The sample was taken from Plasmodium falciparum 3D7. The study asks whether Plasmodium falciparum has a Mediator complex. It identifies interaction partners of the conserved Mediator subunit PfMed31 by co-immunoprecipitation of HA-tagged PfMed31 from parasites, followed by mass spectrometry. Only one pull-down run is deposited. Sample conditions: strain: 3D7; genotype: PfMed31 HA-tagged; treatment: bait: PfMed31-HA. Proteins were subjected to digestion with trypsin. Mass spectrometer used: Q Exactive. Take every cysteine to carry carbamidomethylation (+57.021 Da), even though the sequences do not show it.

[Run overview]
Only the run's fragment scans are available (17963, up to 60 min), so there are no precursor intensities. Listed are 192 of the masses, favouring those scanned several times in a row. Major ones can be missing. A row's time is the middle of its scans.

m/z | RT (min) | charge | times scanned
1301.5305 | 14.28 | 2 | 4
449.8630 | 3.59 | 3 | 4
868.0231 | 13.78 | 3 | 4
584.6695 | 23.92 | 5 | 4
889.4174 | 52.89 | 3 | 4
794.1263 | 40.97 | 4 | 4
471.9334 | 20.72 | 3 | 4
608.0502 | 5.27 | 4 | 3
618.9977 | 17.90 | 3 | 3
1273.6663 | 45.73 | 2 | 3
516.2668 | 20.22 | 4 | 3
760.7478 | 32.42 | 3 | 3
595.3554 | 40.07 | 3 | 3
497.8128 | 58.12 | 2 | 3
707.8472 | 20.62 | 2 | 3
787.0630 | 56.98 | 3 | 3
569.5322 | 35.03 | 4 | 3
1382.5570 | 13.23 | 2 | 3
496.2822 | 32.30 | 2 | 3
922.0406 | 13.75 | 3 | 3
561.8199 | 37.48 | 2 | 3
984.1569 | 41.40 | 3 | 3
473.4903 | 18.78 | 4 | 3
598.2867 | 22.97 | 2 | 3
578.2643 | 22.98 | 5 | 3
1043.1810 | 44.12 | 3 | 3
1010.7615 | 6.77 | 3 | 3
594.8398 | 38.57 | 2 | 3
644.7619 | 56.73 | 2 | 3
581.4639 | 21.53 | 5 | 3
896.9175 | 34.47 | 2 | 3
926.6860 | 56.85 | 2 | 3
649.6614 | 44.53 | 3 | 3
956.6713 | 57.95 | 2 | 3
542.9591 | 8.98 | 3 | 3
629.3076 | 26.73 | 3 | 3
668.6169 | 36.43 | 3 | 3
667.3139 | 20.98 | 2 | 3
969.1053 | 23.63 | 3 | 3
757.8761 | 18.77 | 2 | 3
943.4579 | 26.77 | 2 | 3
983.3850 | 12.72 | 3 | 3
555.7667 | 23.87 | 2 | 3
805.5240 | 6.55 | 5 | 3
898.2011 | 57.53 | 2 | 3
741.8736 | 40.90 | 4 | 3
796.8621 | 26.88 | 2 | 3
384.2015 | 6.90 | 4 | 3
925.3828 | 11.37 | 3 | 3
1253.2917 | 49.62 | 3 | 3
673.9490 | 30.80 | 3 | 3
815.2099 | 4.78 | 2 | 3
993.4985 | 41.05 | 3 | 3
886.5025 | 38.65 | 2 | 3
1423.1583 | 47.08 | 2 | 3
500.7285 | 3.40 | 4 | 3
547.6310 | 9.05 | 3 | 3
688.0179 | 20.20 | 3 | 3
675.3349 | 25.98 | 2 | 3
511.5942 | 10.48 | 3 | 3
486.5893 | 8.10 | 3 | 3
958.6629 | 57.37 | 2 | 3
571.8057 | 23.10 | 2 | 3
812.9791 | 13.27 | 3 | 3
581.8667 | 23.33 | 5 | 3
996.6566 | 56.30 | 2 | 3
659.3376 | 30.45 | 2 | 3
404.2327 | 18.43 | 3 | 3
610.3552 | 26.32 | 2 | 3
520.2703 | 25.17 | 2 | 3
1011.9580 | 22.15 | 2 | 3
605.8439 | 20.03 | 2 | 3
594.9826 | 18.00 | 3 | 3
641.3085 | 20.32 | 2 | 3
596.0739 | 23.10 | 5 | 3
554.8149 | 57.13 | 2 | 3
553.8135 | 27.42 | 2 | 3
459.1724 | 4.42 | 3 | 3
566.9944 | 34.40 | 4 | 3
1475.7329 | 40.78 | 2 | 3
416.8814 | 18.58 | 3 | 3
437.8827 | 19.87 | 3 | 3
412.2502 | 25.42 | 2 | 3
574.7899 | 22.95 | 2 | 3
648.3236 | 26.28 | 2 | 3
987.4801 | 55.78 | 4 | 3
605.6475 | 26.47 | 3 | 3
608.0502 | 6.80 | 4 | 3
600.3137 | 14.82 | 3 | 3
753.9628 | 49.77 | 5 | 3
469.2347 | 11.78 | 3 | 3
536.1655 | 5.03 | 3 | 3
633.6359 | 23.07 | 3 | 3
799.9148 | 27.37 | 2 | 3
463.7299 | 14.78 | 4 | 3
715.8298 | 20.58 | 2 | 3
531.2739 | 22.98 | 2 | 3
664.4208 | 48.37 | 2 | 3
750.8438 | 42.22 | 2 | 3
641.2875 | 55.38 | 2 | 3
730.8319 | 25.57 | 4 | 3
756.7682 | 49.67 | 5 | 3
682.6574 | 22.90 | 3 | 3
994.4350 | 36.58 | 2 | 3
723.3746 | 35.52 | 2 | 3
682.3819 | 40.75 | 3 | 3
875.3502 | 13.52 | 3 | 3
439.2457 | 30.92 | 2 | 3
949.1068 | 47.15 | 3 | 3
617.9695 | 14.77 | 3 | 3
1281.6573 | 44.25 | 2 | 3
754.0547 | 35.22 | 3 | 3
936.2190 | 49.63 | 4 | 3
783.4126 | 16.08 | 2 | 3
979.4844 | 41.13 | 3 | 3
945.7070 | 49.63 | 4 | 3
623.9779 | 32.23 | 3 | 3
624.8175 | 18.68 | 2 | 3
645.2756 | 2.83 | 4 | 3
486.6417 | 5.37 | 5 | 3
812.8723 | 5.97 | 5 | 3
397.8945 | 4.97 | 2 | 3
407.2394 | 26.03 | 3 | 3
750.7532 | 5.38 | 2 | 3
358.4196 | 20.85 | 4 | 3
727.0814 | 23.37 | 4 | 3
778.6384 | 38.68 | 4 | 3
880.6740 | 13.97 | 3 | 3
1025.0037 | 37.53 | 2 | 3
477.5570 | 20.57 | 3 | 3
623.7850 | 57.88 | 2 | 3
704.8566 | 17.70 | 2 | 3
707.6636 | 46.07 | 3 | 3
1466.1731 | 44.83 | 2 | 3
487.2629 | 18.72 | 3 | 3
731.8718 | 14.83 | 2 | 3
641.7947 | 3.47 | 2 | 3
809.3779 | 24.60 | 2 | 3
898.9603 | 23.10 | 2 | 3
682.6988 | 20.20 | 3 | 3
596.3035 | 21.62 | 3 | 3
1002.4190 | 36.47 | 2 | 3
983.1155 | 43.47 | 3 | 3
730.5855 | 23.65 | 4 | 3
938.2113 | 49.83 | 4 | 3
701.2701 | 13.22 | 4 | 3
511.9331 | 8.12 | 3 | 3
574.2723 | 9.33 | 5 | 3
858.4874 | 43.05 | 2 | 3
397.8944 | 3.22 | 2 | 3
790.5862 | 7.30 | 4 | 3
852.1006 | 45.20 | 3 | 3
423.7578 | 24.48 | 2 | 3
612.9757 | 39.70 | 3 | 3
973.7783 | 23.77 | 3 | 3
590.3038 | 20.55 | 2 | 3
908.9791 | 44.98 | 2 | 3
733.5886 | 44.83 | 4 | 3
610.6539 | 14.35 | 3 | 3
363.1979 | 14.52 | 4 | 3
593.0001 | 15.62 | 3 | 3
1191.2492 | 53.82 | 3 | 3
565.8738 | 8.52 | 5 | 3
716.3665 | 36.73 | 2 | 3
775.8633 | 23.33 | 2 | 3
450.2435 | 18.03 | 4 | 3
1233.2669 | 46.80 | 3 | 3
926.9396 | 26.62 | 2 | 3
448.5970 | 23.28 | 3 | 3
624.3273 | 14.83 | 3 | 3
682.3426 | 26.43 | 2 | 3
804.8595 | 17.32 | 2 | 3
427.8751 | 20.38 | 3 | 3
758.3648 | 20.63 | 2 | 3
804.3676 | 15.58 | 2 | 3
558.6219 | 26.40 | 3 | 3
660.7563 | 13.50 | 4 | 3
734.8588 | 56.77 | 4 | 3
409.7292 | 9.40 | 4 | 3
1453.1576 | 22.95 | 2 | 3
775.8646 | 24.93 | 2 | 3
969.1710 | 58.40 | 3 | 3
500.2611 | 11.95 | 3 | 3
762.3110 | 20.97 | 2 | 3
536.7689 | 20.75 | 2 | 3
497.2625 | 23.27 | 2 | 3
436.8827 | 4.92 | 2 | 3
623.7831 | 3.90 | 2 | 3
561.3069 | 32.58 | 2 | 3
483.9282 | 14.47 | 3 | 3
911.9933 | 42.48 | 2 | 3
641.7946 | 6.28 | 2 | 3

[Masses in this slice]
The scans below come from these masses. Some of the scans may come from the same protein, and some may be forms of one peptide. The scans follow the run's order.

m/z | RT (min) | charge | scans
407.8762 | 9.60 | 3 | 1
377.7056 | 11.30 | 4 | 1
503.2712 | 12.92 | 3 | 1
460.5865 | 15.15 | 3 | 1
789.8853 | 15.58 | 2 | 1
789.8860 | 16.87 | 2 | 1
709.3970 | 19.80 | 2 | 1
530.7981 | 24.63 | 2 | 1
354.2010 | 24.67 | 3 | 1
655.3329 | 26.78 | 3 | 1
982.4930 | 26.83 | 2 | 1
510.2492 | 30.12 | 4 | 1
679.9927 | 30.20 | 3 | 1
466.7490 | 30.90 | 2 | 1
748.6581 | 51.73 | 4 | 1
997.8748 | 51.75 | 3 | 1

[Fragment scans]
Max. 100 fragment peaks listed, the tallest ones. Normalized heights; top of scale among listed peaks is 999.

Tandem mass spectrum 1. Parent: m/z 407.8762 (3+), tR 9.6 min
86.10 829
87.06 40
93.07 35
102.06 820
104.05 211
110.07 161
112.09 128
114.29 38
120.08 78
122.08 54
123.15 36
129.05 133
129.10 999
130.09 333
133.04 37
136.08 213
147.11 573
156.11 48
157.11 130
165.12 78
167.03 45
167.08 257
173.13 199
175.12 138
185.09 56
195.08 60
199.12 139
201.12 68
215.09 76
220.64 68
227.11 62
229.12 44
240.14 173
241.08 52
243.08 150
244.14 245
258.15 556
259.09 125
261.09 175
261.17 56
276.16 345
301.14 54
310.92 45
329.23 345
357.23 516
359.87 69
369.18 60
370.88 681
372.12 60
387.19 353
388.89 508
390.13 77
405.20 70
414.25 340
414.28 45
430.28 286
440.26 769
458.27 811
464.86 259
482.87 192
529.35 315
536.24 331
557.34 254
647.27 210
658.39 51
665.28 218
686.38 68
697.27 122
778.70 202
Ions assigned:
ion	m/z
y1	147.11
y2	276.16
y3	405.20
y4	536.24
y5	665.28
b2	244.14
b3	357.23
b4	458.27
b5	557.34
b6	686.38
y1-H2O	129.10
y1-NH3	130.09
y2-H2O	258.15
y3-H2O	387.19
y5-H2O	647.27
b2-NH3	227.11
b4-H2O	440.26
b4-H2O^2	220.64
a3	329.23
a4	430.28
a5	529.35
a6	658.39
int(SI-CO)	173.13
int(SI)	201.12
int(VE)	229.12
int(EE-H2O)	241.08
int(EM-H2O)	243.08
int(EE)	259.09
int(EM)	261.09
int(EME-H2O)	372.12
int(EME)	390.13
immonium L/I	86.10
immonium E	102.06
immonium M	104.05
immonium R-NH3	112.09
Likeliest peptide: RSITVEMEEK
Confidence in the match: confident
Also possible: none in contention
From: Nuclear segregation protein (PF3D7_0617200, C6KT13)

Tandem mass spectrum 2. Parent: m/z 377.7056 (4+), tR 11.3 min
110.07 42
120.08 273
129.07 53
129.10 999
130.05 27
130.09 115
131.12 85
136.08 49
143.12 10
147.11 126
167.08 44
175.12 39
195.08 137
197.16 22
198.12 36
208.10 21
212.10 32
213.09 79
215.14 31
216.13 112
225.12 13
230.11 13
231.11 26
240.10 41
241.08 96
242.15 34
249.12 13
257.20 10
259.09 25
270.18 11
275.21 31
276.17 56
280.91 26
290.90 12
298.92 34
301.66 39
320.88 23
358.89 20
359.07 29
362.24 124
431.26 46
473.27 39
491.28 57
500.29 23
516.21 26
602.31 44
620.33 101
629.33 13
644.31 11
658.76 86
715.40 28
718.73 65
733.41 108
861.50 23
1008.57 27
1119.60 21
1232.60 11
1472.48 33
Ions assigned:
ion	m/z
y1	147.11
y2	275.21
y3	362.24
y4	491.28
y5	620.33
y6	733.41
y7	861.50
y7^2	431.26
y8	1008.57
b2	242.15
y1-H2O	129.10
y1-NH3	130.09
y2-H2O	257.20
y4-H2O	473.27
y5-H2O	602.31
y5-H2O^2	301.66
y6-H2O	715.40
y9-H2O	1119.60
b2-NH3	225.12
immonium F	120.08
Likeliest peptide: LQEEFKLEESKK
Confidence in the match: confident
Also possible: none in contention
From: Nuclear segregation protein (PF3D7_0617200, C6KT13)

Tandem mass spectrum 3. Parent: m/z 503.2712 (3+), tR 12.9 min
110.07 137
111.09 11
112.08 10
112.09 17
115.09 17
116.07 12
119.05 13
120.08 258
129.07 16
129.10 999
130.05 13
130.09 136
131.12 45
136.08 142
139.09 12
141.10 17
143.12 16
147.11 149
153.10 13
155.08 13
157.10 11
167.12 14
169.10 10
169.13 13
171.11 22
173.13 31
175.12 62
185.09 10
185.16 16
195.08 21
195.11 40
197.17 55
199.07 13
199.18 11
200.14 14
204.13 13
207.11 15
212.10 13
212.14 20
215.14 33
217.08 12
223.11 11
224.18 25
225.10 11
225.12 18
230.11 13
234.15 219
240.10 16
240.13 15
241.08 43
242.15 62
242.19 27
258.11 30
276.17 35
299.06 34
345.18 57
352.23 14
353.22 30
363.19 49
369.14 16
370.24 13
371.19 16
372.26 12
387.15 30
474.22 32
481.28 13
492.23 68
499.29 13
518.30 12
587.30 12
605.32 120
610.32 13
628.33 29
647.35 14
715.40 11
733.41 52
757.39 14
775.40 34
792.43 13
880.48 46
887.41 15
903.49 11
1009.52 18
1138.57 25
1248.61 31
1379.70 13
Ions assigned:
ion	m/z
y1	147.11
y2	234.15
y3	363.19
y4	492.23
y5	605.32
y6	733.41
y7	880.48
y8	1009.52
y9	1138.57
y11	1379.70
b2	242.19
b3	370.24
b4	499.29
b5	628.33
b6	775.40
b7	903.49
y1-H2O	129.10
y1-NH3	130.09
y3-H2O	345.18
y4-H2O	474.22
y5-H2O	587.30
y6-H2O	715.40
y10-H2O	1248.61
b2-H2O	224.18
b3-H2O	352.23
b3-NH3	353.22
b4-H2O	481.28
b5-H2O	610.32
b6-H2O	757.39
int(QEE-H2O)	369.14
int(LQE)	371.19
int(QEE)	387.15
int(EFKL)	518.30
immonium F	120.08
Likeliest peptide: KLQEEFKLEESK
Confidence in the match: confident
Also possible: none in contention
From: Nuclear segregation protein (PF3D7_0617200, C6KT13)

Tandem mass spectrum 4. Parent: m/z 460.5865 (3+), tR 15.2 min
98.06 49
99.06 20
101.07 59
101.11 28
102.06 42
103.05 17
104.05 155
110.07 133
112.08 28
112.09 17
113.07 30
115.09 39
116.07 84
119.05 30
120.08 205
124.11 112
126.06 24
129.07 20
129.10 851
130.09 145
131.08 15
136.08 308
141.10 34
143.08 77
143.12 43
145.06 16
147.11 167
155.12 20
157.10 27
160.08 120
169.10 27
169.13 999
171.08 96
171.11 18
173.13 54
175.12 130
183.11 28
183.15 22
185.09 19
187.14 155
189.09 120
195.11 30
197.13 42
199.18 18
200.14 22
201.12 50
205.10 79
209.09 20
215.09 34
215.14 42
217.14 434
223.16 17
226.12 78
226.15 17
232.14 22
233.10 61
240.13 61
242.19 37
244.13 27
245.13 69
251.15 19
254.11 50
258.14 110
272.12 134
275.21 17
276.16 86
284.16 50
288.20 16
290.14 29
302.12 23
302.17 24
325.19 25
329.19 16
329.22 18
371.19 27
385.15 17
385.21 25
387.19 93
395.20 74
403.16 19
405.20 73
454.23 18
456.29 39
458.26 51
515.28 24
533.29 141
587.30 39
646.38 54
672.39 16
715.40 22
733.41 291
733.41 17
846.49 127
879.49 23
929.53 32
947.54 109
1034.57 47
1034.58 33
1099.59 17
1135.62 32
Ions assigned:
ion	m/z
y1	147.11
y2	276.16
y3	405.20
y4	533.29
y5	646.38
y6	733.41
y7	846.49
y8	947.54
y9	1034.57
y10	1135.62
b2	245.13
y1-H2O	129.10
y1-NH3	130.09
y2-H2O	258.14
y3-H2O	387.19
y4-H2O	515.28
y6-H2O	715.40
y8-H2O	929.53
a2	217.14
int(TST-H2O)	272.12
int(STI-H2O)	284.16
int(TST)	290.14
int(STI)	302.17
int(SIK)	329.22
int(SIKE)	458.26
immonium K	101.11
immonium E	102.06
immonium M	104.05
Likeliest peptide: LMTSTISIKEEK
Confidence in the match: confident
Also possible: none in contention
From: Nuclear segregation protein (PF3D7_0617200, C6KT13)

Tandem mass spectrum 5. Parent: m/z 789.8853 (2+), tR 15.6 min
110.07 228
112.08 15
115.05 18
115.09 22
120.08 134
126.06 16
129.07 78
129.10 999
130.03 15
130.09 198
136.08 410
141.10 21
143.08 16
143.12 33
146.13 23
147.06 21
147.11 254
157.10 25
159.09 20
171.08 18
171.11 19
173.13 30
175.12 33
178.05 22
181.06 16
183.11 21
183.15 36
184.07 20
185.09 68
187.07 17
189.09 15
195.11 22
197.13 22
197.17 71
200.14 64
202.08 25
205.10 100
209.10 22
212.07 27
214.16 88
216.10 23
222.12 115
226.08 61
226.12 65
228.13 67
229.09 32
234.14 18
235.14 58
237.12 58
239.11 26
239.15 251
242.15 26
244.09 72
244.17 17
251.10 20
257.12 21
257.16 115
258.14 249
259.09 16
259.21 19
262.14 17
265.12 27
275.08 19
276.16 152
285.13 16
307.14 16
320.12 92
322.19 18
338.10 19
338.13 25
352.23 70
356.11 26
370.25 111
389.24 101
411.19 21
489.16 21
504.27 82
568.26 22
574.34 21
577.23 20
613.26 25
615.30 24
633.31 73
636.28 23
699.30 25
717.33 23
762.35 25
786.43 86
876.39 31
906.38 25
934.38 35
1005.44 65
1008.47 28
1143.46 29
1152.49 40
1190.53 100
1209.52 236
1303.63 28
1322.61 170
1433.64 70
Ions assigned:
ion	m/z
y1	147.11
y2	276.16
y3	389.24
y4	504.27
y5	633.31
y6	762.35
y7	876.39
y8	1005.44
y9	1152.49
y10	1209.52
y11	1322.61
b2	257.16
b3	370.25
b5	574.34
b10	1190.53
b11	1303.63
y1-H2O	129.10
y1-NH3	130.09
y2-H2O	258.14
y5-H2O	615.30
y12-NH3	1433.64
y12-NH3^2	717.33
b2-H2O	239.15
b3-H2O	352.23
immonium F	120.08
Likeliest peptide: KQIGFENEEDIEK
Confidence in the match: confident
Also possible: none in contention
From: Nuclear segregation protein (PF3D7_0617200, C6KT13)

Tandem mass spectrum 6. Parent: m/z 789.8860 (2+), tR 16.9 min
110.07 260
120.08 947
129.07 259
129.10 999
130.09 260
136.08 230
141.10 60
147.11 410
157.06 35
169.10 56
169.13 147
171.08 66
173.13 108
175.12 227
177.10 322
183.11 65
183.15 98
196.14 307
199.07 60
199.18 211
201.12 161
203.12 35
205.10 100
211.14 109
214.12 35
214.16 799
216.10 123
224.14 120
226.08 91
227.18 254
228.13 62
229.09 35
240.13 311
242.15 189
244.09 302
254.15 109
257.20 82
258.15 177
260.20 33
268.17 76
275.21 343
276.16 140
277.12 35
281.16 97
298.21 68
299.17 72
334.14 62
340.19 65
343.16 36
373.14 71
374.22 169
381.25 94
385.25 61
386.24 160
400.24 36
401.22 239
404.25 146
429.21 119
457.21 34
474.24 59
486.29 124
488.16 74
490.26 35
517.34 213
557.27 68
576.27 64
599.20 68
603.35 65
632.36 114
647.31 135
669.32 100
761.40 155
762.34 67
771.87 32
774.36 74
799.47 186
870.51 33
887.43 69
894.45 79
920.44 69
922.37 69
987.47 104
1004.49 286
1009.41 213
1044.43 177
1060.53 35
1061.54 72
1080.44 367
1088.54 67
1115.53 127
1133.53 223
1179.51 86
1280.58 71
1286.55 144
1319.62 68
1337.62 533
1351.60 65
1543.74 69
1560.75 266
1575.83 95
Ions assigned:
ion	m/z
y1	147.11
y2	275.21
y3	404.25
y4	517.34
y5	632.36
y6	761.40
y8	1004.49
y9	1133.53
y11	1337.62
y11^2	669.32
b2	242.15
b3	299.17
y1-H2O	129.10
y1-NH3	130.09
y2-H2O	257.20
y3-H2O	386.24
y8-NH3	987.47
y9-H2O	1115.53
y11-H2O	1319.62
b2-H2O	224.14
b3-H2O	281.16
b4-NH3	429.21
b5-H2O	557.27
b9-H2O	1044.43
b11-H2O	1286.55
a2	214.16
int(GFE)	334.14
int(ENE)	373.14
int(NEED)	488.16
immonium F	120.08
Likeliest peptide: QIGFENEEDIEKK
Confidence in the match: confident
Also possible: none in contention
From: Nuclear segregation protein (PF3D7_0617200, C6KT13)

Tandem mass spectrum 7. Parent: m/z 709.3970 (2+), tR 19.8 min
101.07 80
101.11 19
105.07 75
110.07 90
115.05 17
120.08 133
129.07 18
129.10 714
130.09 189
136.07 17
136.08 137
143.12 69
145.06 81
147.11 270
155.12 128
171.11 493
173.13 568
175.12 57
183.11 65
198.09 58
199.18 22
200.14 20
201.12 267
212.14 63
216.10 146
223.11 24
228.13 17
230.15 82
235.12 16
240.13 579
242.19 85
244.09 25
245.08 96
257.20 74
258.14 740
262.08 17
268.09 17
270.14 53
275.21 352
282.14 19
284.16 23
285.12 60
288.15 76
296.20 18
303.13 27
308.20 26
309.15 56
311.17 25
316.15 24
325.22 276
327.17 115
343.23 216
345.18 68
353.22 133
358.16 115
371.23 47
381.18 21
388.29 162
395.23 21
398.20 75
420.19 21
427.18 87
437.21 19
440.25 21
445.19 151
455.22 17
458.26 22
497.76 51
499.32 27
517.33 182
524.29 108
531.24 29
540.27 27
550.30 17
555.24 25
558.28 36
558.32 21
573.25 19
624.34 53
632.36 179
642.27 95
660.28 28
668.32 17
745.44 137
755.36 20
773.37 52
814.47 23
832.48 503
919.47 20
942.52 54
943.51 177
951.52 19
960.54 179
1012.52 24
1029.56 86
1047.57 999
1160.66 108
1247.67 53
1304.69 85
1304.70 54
Ions assigned:
ion	m/z
y1	147.11
y2	275.21
y3	388.29
y4	517.33
y5	632.36
y6	745.44
y7	832.48
y8	960.54
y9	1047.57
y9^2	524.29
y10	1160.66
y11	1247.67
y11^2	624.34
y12	1304.70
b2	171.11
b3	258.14
b4	371.23
b5	458.26
y1-H2O	129.10
y1-NH3	130.09
y2-H2O	257.20
y4-H2O	499.32
y7-H2O	814.47
y8-H2O	942.52
y8-NH3	943.51
y9-H2O	1029.56
b3-H2O	240.13
b4-H2O	353.22
b5-H2O	440.25
a2	143.12
a3	230.15
a4	343.23
int(GS)	145.06
int(SI-CO)	173.13
int(SI-H2O)	183.11
int(SQ-H2O)	198.09
int(SI)	201.12
int(SQ)	216.10
int(IK)	242.19
int(DE)	245.08
int(SIS-H2O)	270.14
int(SQS-H2O)	285.12
int(SIS)	288.15
int(SQS)	303.13
int(SID)	316.15
int(GSIS)	345.18
int(IDE)	358.16
int(SIDE)	445.19
immonium Q	101.07
immonium K	101.11
Likeliest peptide: LGSISQSIDEIKK
Confidence in the match: confident
Also possible: none in contention
From: Nuclear segregation protein (PF3D7_0617200, C6KT13)

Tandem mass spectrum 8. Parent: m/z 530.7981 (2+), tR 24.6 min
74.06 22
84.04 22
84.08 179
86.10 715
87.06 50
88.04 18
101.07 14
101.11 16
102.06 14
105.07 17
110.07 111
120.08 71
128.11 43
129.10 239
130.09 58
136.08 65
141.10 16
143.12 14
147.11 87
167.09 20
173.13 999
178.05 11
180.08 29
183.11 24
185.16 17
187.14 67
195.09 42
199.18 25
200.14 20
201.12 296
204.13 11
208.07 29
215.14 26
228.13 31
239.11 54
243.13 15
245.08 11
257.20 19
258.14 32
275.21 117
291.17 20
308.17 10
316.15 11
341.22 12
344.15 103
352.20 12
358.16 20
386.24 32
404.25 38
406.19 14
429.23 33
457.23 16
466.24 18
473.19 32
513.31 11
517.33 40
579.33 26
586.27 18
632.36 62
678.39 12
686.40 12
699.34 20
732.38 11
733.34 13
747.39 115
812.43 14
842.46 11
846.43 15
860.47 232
Ions assigned:
ion	m/z
y1	147.11
y2	275.21
y3	404.25
y4	517.33
y5	632.36
y6	747.39
y7	860.47
b2	201.12
b4	429.23
y1-H2O	129.10
y1-NH3	130.09
y2-H2O	257.20
y3-H2O	386.24
y5-NH3^2	308.17
y7-H2O	842.46
b2-H2O	183.11
a2	173.13
int(IE-CO)	215.14
int(IE)	243.13
int(EK)	258.14
int(LDD)	344.15
int(DIE)	358.16
int(ILDD)	457.23
int(DDIE)	473.19
immonium E-H2O	84.04
immonium K-NH3	84.08
immonium L/I	86.10
immonium D	88.04
immonium K	101.11
immonium E	102.06
Likeliest peptide: SILDDIEKK
Confidence in the match: confident
Also possible: none in contention
From: Nuclear segregation protein (PF3D7_0617200, C6KT13)

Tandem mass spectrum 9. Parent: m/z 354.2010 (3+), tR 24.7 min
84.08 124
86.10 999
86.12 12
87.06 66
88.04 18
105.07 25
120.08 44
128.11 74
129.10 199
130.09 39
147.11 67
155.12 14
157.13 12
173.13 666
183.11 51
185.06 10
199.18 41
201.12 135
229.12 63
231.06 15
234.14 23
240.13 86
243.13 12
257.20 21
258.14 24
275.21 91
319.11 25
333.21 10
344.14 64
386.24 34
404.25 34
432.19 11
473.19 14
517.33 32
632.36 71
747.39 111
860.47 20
Same neutral mass as scan 8, in a different charge state and at about the same time. Recurring here: that scan's b2, y1, y2, y3, y4, y5, y6 and y7.
Ions assigned:
ion	m/z
y1	147.11
y2	275.21
y3	404.25
y4	517.33
y5	632.36
y6	747.39
y7	860.47
b2	201.12
y1-H2O	129.10
y1-NH3	130.09
y2-H2O	257.20
y3-H2O	386.24
b2-H2O	183.11
a2	173.13
int(LD)	229.12
int(DD)	231.06
int(EK-H2O)	240.13
int(IE)	243.13
int(EK)	258.14
int(LDD)	344.14
int(DDIE)	473.19
immonium K-NH3	84.08
immonium L/I	86.10
immonium D	88.04
Likeliest peptide: SILDDIEKK
Confidence in the match: confident
Also possible: none in contention
From: Nuclear segregation protein (PF3D7_0617200, C6KT13)

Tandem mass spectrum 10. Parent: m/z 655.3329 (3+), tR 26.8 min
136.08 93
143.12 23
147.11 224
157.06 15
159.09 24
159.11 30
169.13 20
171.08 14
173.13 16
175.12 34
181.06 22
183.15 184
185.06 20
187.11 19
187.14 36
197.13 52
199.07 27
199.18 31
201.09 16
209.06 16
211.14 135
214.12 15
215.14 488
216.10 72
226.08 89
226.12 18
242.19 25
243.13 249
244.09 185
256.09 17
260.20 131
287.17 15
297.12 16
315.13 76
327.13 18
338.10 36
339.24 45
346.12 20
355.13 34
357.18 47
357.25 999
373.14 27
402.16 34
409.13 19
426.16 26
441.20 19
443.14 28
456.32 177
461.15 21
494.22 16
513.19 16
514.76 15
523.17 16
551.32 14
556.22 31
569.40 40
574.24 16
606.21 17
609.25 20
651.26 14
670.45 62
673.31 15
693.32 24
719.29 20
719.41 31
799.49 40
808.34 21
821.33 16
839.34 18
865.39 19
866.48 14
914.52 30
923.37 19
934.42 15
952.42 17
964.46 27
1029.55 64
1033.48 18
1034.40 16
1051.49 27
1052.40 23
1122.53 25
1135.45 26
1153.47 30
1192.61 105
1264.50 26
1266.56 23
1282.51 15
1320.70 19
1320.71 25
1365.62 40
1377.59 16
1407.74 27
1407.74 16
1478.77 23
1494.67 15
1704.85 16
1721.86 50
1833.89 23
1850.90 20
Ions assigned:
ion	m/z
y1	147.11
y2	260.20
y3	357.25
y4	456.32
y5	569.40
y6	670.45
y7	799.49
y8	914.52
y9	1029.55
y10	1192.61
y11	1320.70
y12	1407.74
y13	1478.77
y15	1721.86
y16	1850.90
b2	243.13
b3	357.18
y2-H2O	242.19
y3-H2O	339.24
y15-NH3	1704.85
y16-NH3	1833.89
b12-H2O	1377.59
a2	215.14
int(VP-CO)	169.13
int(PL-CO)	183.15
int(VP)	197.13
int(EA)	201.09
int(PL)	211.14
int(EN-CO)	216.10
int(EN-H2O)	226.08
int(EN)	244.09
int(ASK)	287.17
int(NEA-H2O)	297.12
int(NEA)	315.13
int(DET)	346.12
int(ENE-H2O)	355.13
int(ENE)	373.14
int(NEAS)	402.16
int(DDET)	461.15
int(SKYD)	494.22
int(YDDE)	523.17
immonium Y	136.08
Likeliest peptide: IENEASKYDDETIVPLK
Confidence in the match: confident
Also possible: none in contention
From: Nuclear segregation protein (PF3D7_0617200, C6KT13)

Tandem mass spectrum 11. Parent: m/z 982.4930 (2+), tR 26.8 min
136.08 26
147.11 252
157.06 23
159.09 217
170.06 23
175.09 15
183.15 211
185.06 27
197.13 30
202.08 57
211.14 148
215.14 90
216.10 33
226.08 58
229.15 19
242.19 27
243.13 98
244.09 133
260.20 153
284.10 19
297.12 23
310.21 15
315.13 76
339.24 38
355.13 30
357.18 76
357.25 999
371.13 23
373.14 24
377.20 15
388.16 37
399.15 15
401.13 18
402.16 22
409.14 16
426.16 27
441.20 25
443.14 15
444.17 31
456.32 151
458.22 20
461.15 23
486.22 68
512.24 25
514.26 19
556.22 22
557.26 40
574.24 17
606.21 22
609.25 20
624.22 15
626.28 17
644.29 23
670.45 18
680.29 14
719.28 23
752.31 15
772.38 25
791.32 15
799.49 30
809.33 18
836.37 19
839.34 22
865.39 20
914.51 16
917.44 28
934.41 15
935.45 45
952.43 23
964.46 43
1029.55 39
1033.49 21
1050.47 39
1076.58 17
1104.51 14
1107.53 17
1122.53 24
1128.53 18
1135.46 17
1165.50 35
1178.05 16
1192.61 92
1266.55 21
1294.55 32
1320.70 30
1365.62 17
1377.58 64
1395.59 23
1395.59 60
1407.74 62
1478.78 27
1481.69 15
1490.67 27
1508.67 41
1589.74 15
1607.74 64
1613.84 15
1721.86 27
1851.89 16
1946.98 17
Same neutral mass as scan 10, at another charge and at about the same time. The peaks in common include scan 10's y7, y8, y9, y10, y11, y12, y13 and y15.
Ions assigned:
ion	m/z
y1	147.11
y2	260.20
y3	357.25
y4	456.32
y6	670.45
y7	799.49
y8	914.51
y9	1029.55
y10	1192.61
y11	1320.70
y12	1407.74
y13	1478.78
y15	1721.86
b2	243.13
b3	357.18
b4	486.22
b5	557.26
b6	644.29
b7	772.38
b8	935.45
b9	1050.47
b10	1165.50
b11	1294.55
b12	1395.59
b13	1508.67
b14	1607.74
y2-H2O	242.19
y3-H2O	339.24
b6-H2O	626.28
b8-H2O	917.44
b12-H2O	1377.58
b13-H2O	1490.67
b14-H2O	1589.74
a2	215.14
a4	458.22
a11	1266.55
int(PL-CO)	183.15
int(VP)	197.13
int(PL)	211.14
int(EN-CO)	216.10
int(EN-H2O)	226.08
int(EN)	244.09
int(NEA-H2O)	297.12
int(IVP)	310.21
int(NEA)	315.13
int(ENE-H2O)	355.13
int(ENE)	373.14
int(NEAS)	402.16
int(ENEA)	444.17
int(DDET)	461.15
immonium Y	136.08
Likeliest peptide: IENEASKYDDETIVPLK
Confidence in the match: confident
Also possible: none in contention
From: Nuclear segregation protein (PF3D7_0617200, C6KT13)

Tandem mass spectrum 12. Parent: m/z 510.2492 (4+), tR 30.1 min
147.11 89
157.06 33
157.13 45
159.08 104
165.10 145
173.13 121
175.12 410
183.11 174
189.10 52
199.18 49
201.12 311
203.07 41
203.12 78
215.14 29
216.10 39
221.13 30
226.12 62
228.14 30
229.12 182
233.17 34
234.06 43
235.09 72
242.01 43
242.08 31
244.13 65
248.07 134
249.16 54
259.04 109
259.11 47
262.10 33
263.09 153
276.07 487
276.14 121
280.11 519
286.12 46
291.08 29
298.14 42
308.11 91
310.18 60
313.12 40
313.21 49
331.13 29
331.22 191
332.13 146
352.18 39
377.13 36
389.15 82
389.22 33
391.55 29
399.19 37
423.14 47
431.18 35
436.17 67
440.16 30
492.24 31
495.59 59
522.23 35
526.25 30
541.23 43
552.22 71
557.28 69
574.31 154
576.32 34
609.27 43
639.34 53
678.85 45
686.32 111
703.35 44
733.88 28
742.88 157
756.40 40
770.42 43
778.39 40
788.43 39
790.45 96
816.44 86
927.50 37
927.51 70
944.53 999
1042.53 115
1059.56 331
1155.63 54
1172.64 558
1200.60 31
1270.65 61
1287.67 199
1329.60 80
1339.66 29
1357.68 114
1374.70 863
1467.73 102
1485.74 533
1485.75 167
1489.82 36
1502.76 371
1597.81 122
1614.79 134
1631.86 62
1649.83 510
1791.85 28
Ions assigned:
ion	m/z
y1	175.12
y2	331.22
y4	574.31
y5	703.35
y5^2	352.18
y6	816.44
y7	944.53
y8	1059.56
y9	1172.64
y9^3	391.55
y10	1287.67
y11	1374.70
y12	1502.76
y13	1649.83
b2	229.12
b3	389.15
y2-H2O	313.21
y4-NH3	557.28
y5-NH3	686.32
y7-NH3	927.50
y8-NH3	1042.53
y9-NH3	1155.63
y10-NH3	1270.65
y11-NH3	1357.68
y11-H2O^2	678.85
y12-NH3	1485.74
y12-H2O^2	742.88
y14-H2O	1791.85
a2	201.12
int(SD)	203.07
int(QS)	216.10
int(DK)	244.13
int(DC-CO)	248.07
int(DC)	276.07
int(FQ)	276.14
int(CF-CO)	280.11
int(CF)	308.11
int(QSD-H2O)	313.12
int(QSD)	331.13
int(DCF)	423.14
int(SDID)	431.18
int(CFQ)	436.17
Likeliest peptide: IDCFQSDIDKLENERR
Confidence in the match: confident
Also possible: none in contention
From: Nuclear segregation protein (PF3D7_0617200, C6KT13)

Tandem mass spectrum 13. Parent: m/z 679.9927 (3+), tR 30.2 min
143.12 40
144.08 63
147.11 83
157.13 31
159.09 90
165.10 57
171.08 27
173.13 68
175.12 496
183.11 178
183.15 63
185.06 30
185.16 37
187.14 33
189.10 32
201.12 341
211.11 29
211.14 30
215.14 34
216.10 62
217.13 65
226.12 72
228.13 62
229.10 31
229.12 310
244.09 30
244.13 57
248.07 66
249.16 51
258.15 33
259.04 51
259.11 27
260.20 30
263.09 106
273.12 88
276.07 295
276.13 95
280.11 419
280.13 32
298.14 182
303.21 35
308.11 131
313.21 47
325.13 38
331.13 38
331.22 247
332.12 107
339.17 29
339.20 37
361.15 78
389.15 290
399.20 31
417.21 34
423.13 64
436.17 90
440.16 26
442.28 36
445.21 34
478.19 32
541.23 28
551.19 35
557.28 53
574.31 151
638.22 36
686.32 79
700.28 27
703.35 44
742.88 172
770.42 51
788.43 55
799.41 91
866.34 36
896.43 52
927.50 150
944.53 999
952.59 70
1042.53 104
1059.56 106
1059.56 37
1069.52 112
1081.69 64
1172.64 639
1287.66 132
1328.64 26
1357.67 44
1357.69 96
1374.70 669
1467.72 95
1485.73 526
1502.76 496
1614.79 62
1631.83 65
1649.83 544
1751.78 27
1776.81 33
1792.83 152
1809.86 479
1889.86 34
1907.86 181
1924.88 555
The same neutral mass as scan 12, in a different charge state and at about the same time. Shared peaks include scan 12's y5, y7, y8, y9, y10, y11, y12 and y13.
Ions assigned:
ion	m/z
y1	175.12
y2	331.22
y4	574.31
y5	703.35
y7	944.53
y8	1059.56
y9	1172.64
y10	1287.66
y11	1374.70
y12	1502.76
y13	1649.83
y14	1809.86
y15	1924.88
b2	229.12
b3	389.15
b7	866.34
y2-H2O	313.21
y4-NH3	557.28
y5-NH3	686.32
y6-NH3	799.41
y7-NH3	927.50
y8-NH3	1042.53
y11-NH3	1357.67
y12-NH3	1485.73
y12-H2O^2	742.88
y13-H2O	1631.83
y14-NH3	1792.83
y14-H2O^2	896.43
y15-NH3	1907.86
b2-H2O	211.11
a2	201.12
a3	361.15
int(QS)	216.10
int(EN)	244.09
int(DK)	244.13
int(DC-CO)	248.07
int(DC)	276.07
int(FQ)	276.13
int(CF-CO)	280.11
int(CF)	308.11
int(QSD)	331.13
int(DCF)	423.13
int(CFQ)	436.17
int(FQSD)	478.19
int(DCFQ)	551.19
Likeliest peptide: IDCFQSDIDKLENERR
Confidence in the match: confident
Also possible: none in contention
From: Nuclear segregation protein (PF3D7_0617200, C6KT13)

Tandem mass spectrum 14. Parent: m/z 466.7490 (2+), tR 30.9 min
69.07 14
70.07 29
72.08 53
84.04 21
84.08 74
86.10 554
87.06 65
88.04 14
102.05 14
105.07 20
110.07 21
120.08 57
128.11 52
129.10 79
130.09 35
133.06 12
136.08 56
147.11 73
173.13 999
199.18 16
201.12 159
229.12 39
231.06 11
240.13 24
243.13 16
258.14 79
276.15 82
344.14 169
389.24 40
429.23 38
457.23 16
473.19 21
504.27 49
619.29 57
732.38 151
Relative to scan 9, the neutral mass is about 128.10 Da lighter. Shared peaks include scan 9's b2 and y1. Shifted by that mass: that scan's y3 to 276.15 (y2 here), y4 to 389.24 (y3 here), y5 to 504.27 (y4 here), y6 to 619.29 (y5 here), y7 to 732.38 (y6 here).
Ions assigned:
ion	m/z
y1	147.11
y2	276.15
y3	389.24
y4	504.27
y5	619.29
y6	732.38
b2	201.12
b4	429.23
y1-H2O	129.10
y1-NH3	130.09
y2-H2O	258.14
a2	173.13
int(LD)	229.12
int(DD)	231.06
int(IE)	243.13
int(LDD)	344.14
int(ILDD)	457.23
int(DDIE)	473.19
immonium E-H2O	84.04
immonium K-NH3	84.08
immonium L/I	86.10
immonium D	88.04
immonium E	102.05
Likeliest peptide: SILDDIEK
Confidence in the match: confident
Also possible: none in contention
From: Nuclear segregation protein (PF3D7_0617200, C6KT13)

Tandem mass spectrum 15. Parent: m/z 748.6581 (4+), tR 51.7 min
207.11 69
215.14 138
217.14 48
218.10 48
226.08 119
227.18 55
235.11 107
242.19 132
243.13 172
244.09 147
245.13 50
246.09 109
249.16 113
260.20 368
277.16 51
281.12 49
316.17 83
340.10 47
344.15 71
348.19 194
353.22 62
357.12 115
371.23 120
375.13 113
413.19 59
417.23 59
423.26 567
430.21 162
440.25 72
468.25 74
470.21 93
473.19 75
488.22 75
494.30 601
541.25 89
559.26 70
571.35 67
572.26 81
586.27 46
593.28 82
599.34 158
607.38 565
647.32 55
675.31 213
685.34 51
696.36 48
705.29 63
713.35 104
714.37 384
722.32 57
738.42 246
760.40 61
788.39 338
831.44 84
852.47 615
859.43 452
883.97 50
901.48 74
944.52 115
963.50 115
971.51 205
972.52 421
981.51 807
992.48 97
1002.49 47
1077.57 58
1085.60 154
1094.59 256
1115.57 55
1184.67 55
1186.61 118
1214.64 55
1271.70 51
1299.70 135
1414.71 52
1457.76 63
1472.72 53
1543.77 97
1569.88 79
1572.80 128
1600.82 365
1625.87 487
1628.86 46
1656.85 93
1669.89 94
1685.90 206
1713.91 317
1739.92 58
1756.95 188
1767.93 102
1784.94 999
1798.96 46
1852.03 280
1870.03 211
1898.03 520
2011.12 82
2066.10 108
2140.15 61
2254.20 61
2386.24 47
Ions assigned:
ion	m/z
y2	260.20
y3	423.26
y4	494.30
y5	607.38
y6	738.42
y7	852.47
y8	981.51
y9	1094.59
y17	2066.10
b2	242.19
b3	371.23
b5	599.34
b6	714.37
b13	1600.82
b14	1713.91
b15	1784.94
b16	1898.03
b17	2011.12
b18	2140.15
b19	2254.20
y8-H2O	963.50
y9-NH3	1077.57
b3-H2O	353.22
b4-H2O	468.25
b6-H2O	696.36
b15-NH3	1767.93
b15-H2O^2	883.97
a5	571.35
a15	1756.95
a16	1870.03
int(AY-CO)	207.11
int(LE-CO)	215.14
int(ML-CO)	217.14
int(NM-CO)	218.10
int(EN-H2O)	226.08
int(LI)	227.18
int(AY)	235.11
int(LE)	243.13
int(EN)	244.09
int(ML)	245.13
int(NM)	246.09
int(YL-CO)	249.16
int(YL)	277.16
int(MLA)	316.17
int(DID)	344.15
int(LAY)	348.19
int(ENM-H2O)	357.12
int(ENM)	375.13
int(PYR)	417.23
int(NMLA)	430.21
int(EDID)	473.19
int(IENM)	488.22
int(PYREE)	675.31
int(PYREEL)	788.39
Likeliest peptide: KLEDIDVLPYREELALIENMLAYLK
Confidence in the match: confident
Also possible: none in contention
From: Nuclear segregation protein (PF3D7_0617200, C6KT13)

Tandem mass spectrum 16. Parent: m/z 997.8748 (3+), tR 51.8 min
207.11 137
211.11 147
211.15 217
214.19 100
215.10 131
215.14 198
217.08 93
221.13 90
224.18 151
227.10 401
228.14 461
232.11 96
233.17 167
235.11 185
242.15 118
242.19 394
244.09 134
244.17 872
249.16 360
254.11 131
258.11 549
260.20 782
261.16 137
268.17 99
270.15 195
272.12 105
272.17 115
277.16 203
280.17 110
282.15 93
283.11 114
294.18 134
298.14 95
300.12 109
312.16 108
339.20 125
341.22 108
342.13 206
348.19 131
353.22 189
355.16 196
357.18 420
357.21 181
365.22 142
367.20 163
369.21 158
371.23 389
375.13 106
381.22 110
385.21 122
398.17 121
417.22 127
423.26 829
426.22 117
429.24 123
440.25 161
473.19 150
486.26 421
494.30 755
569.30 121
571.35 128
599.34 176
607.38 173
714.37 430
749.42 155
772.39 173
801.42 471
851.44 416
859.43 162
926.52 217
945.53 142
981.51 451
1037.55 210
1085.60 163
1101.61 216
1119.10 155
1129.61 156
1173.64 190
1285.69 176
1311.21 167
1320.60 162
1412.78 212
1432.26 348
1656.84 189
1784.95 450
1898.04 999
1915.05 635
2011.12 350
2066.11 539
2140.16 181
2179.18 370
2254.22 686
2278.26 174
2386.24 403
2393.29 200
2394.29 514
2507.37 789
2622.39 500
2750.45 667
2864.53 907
The same neutral mass as scan 15, in a different charge state and at about the same time. Shared peaks include scan 15's b18, b19, y2, y3, y4, y5, y8 and y17.
Ions assigned:
ion	m/z
y2	260.20
y3	423.26
y4	494.30
y5	607.38
y8	981.51
y17	2066.11
y18	2179.18
y19	2278.26
y20	2393.29
y22^2	1311.21
y23	2750.45
y24^2	1432.26
b2	242.19
b3	371.23
b4	486.26
b5	599.34
b6	714.37
b8	926.52
b15	1784.95
b16	1898.04
b17	2011.12
b18	2140.16
b19	2254.22
b2-H2O	224.18
b3-H2O	353.22
b19-NH3^2	1119.10
a2	214.19
int(LAY)	348.19
int(IEN)	357.18
int(ENM)	375.13
int(EDID)	473.19
y20 isotope	2394.29
Likeliest peptide: KLEDIDVLPYREELALIENMLAYLK
Confidence in the match: confident
Also possible: none in contention
From: Nuclear segregation protein (PF3D7_0617200, C6KT13)

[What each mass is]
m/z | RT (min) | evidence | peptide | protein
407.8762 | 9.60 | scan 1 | RSITVEMEEK | Nuclear segregation protein (C6KT13)
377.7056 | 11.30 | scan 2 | LQEEFKLEESKK | Nuclear segregation protein (C6KT13)
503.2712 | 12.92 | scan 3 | KLQEEFKLEESK | Nuclear segregation protein (C6KT13)
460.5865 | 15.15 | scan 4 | LMTSTISIKEEK | Nuclear segregation protein (C6KT13)
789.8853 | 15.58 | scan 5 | KQIGFENEEDIEK | Nuclear segregation protein (C6KT13)
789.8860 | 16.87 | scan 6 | QIGFENEEDIEKK | Nuclear segregation protein (C6KT13)
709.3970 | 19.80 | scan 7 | LGSISQSIDEIKK | Nuclear segregation protein (C6KT13)
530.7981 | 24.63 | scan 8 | SILDDIEKK | Nuclear segregation protein (C6KT13)
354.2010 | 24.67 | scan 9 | SILDDIEKK | Nuclear segregation protein (C6KT13)
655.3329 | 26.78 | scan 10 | IENEASKYDDETIVPLK | Nuclear segregation protein (C6KT13)
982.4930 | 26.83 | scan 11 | IENEASKYDDETIVPLK | Nuclear segregation protein (C6KT13)
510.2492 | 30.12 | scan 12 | IDCFQSDIDKLENERR | Nuclear segregation protein (C6KT13)
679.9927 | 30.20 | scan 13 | IDCFQSDIDKLENERR | Nuclear segregation protein (C6KT13)
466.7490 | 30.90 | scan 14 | SILDDIEK | Nuclear segregation protein (C6KT13)
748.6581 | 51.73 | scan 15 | KLEDIDVLPYREELALIENMLAYLK | Nuclear segregation protein (C6KT13)
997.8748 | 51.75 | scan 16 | KLEDIDVLPYREELALIENMLAYLK | Nuclear segregation protein (C6KT13)

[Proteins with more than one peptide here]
- Scans 1, 2, 3, 4, 5, 6, 7, 8, 9, 10, 11, 12, 13, 14, 15 and 16: 12 peptides of Nuclear segregation protein (PF3D7_0617200, C6KT13). These scans cover residues 21-33, 63-87, 103-116, 124-135, 157-173, 233-242 and 280-317 of its 446 residues.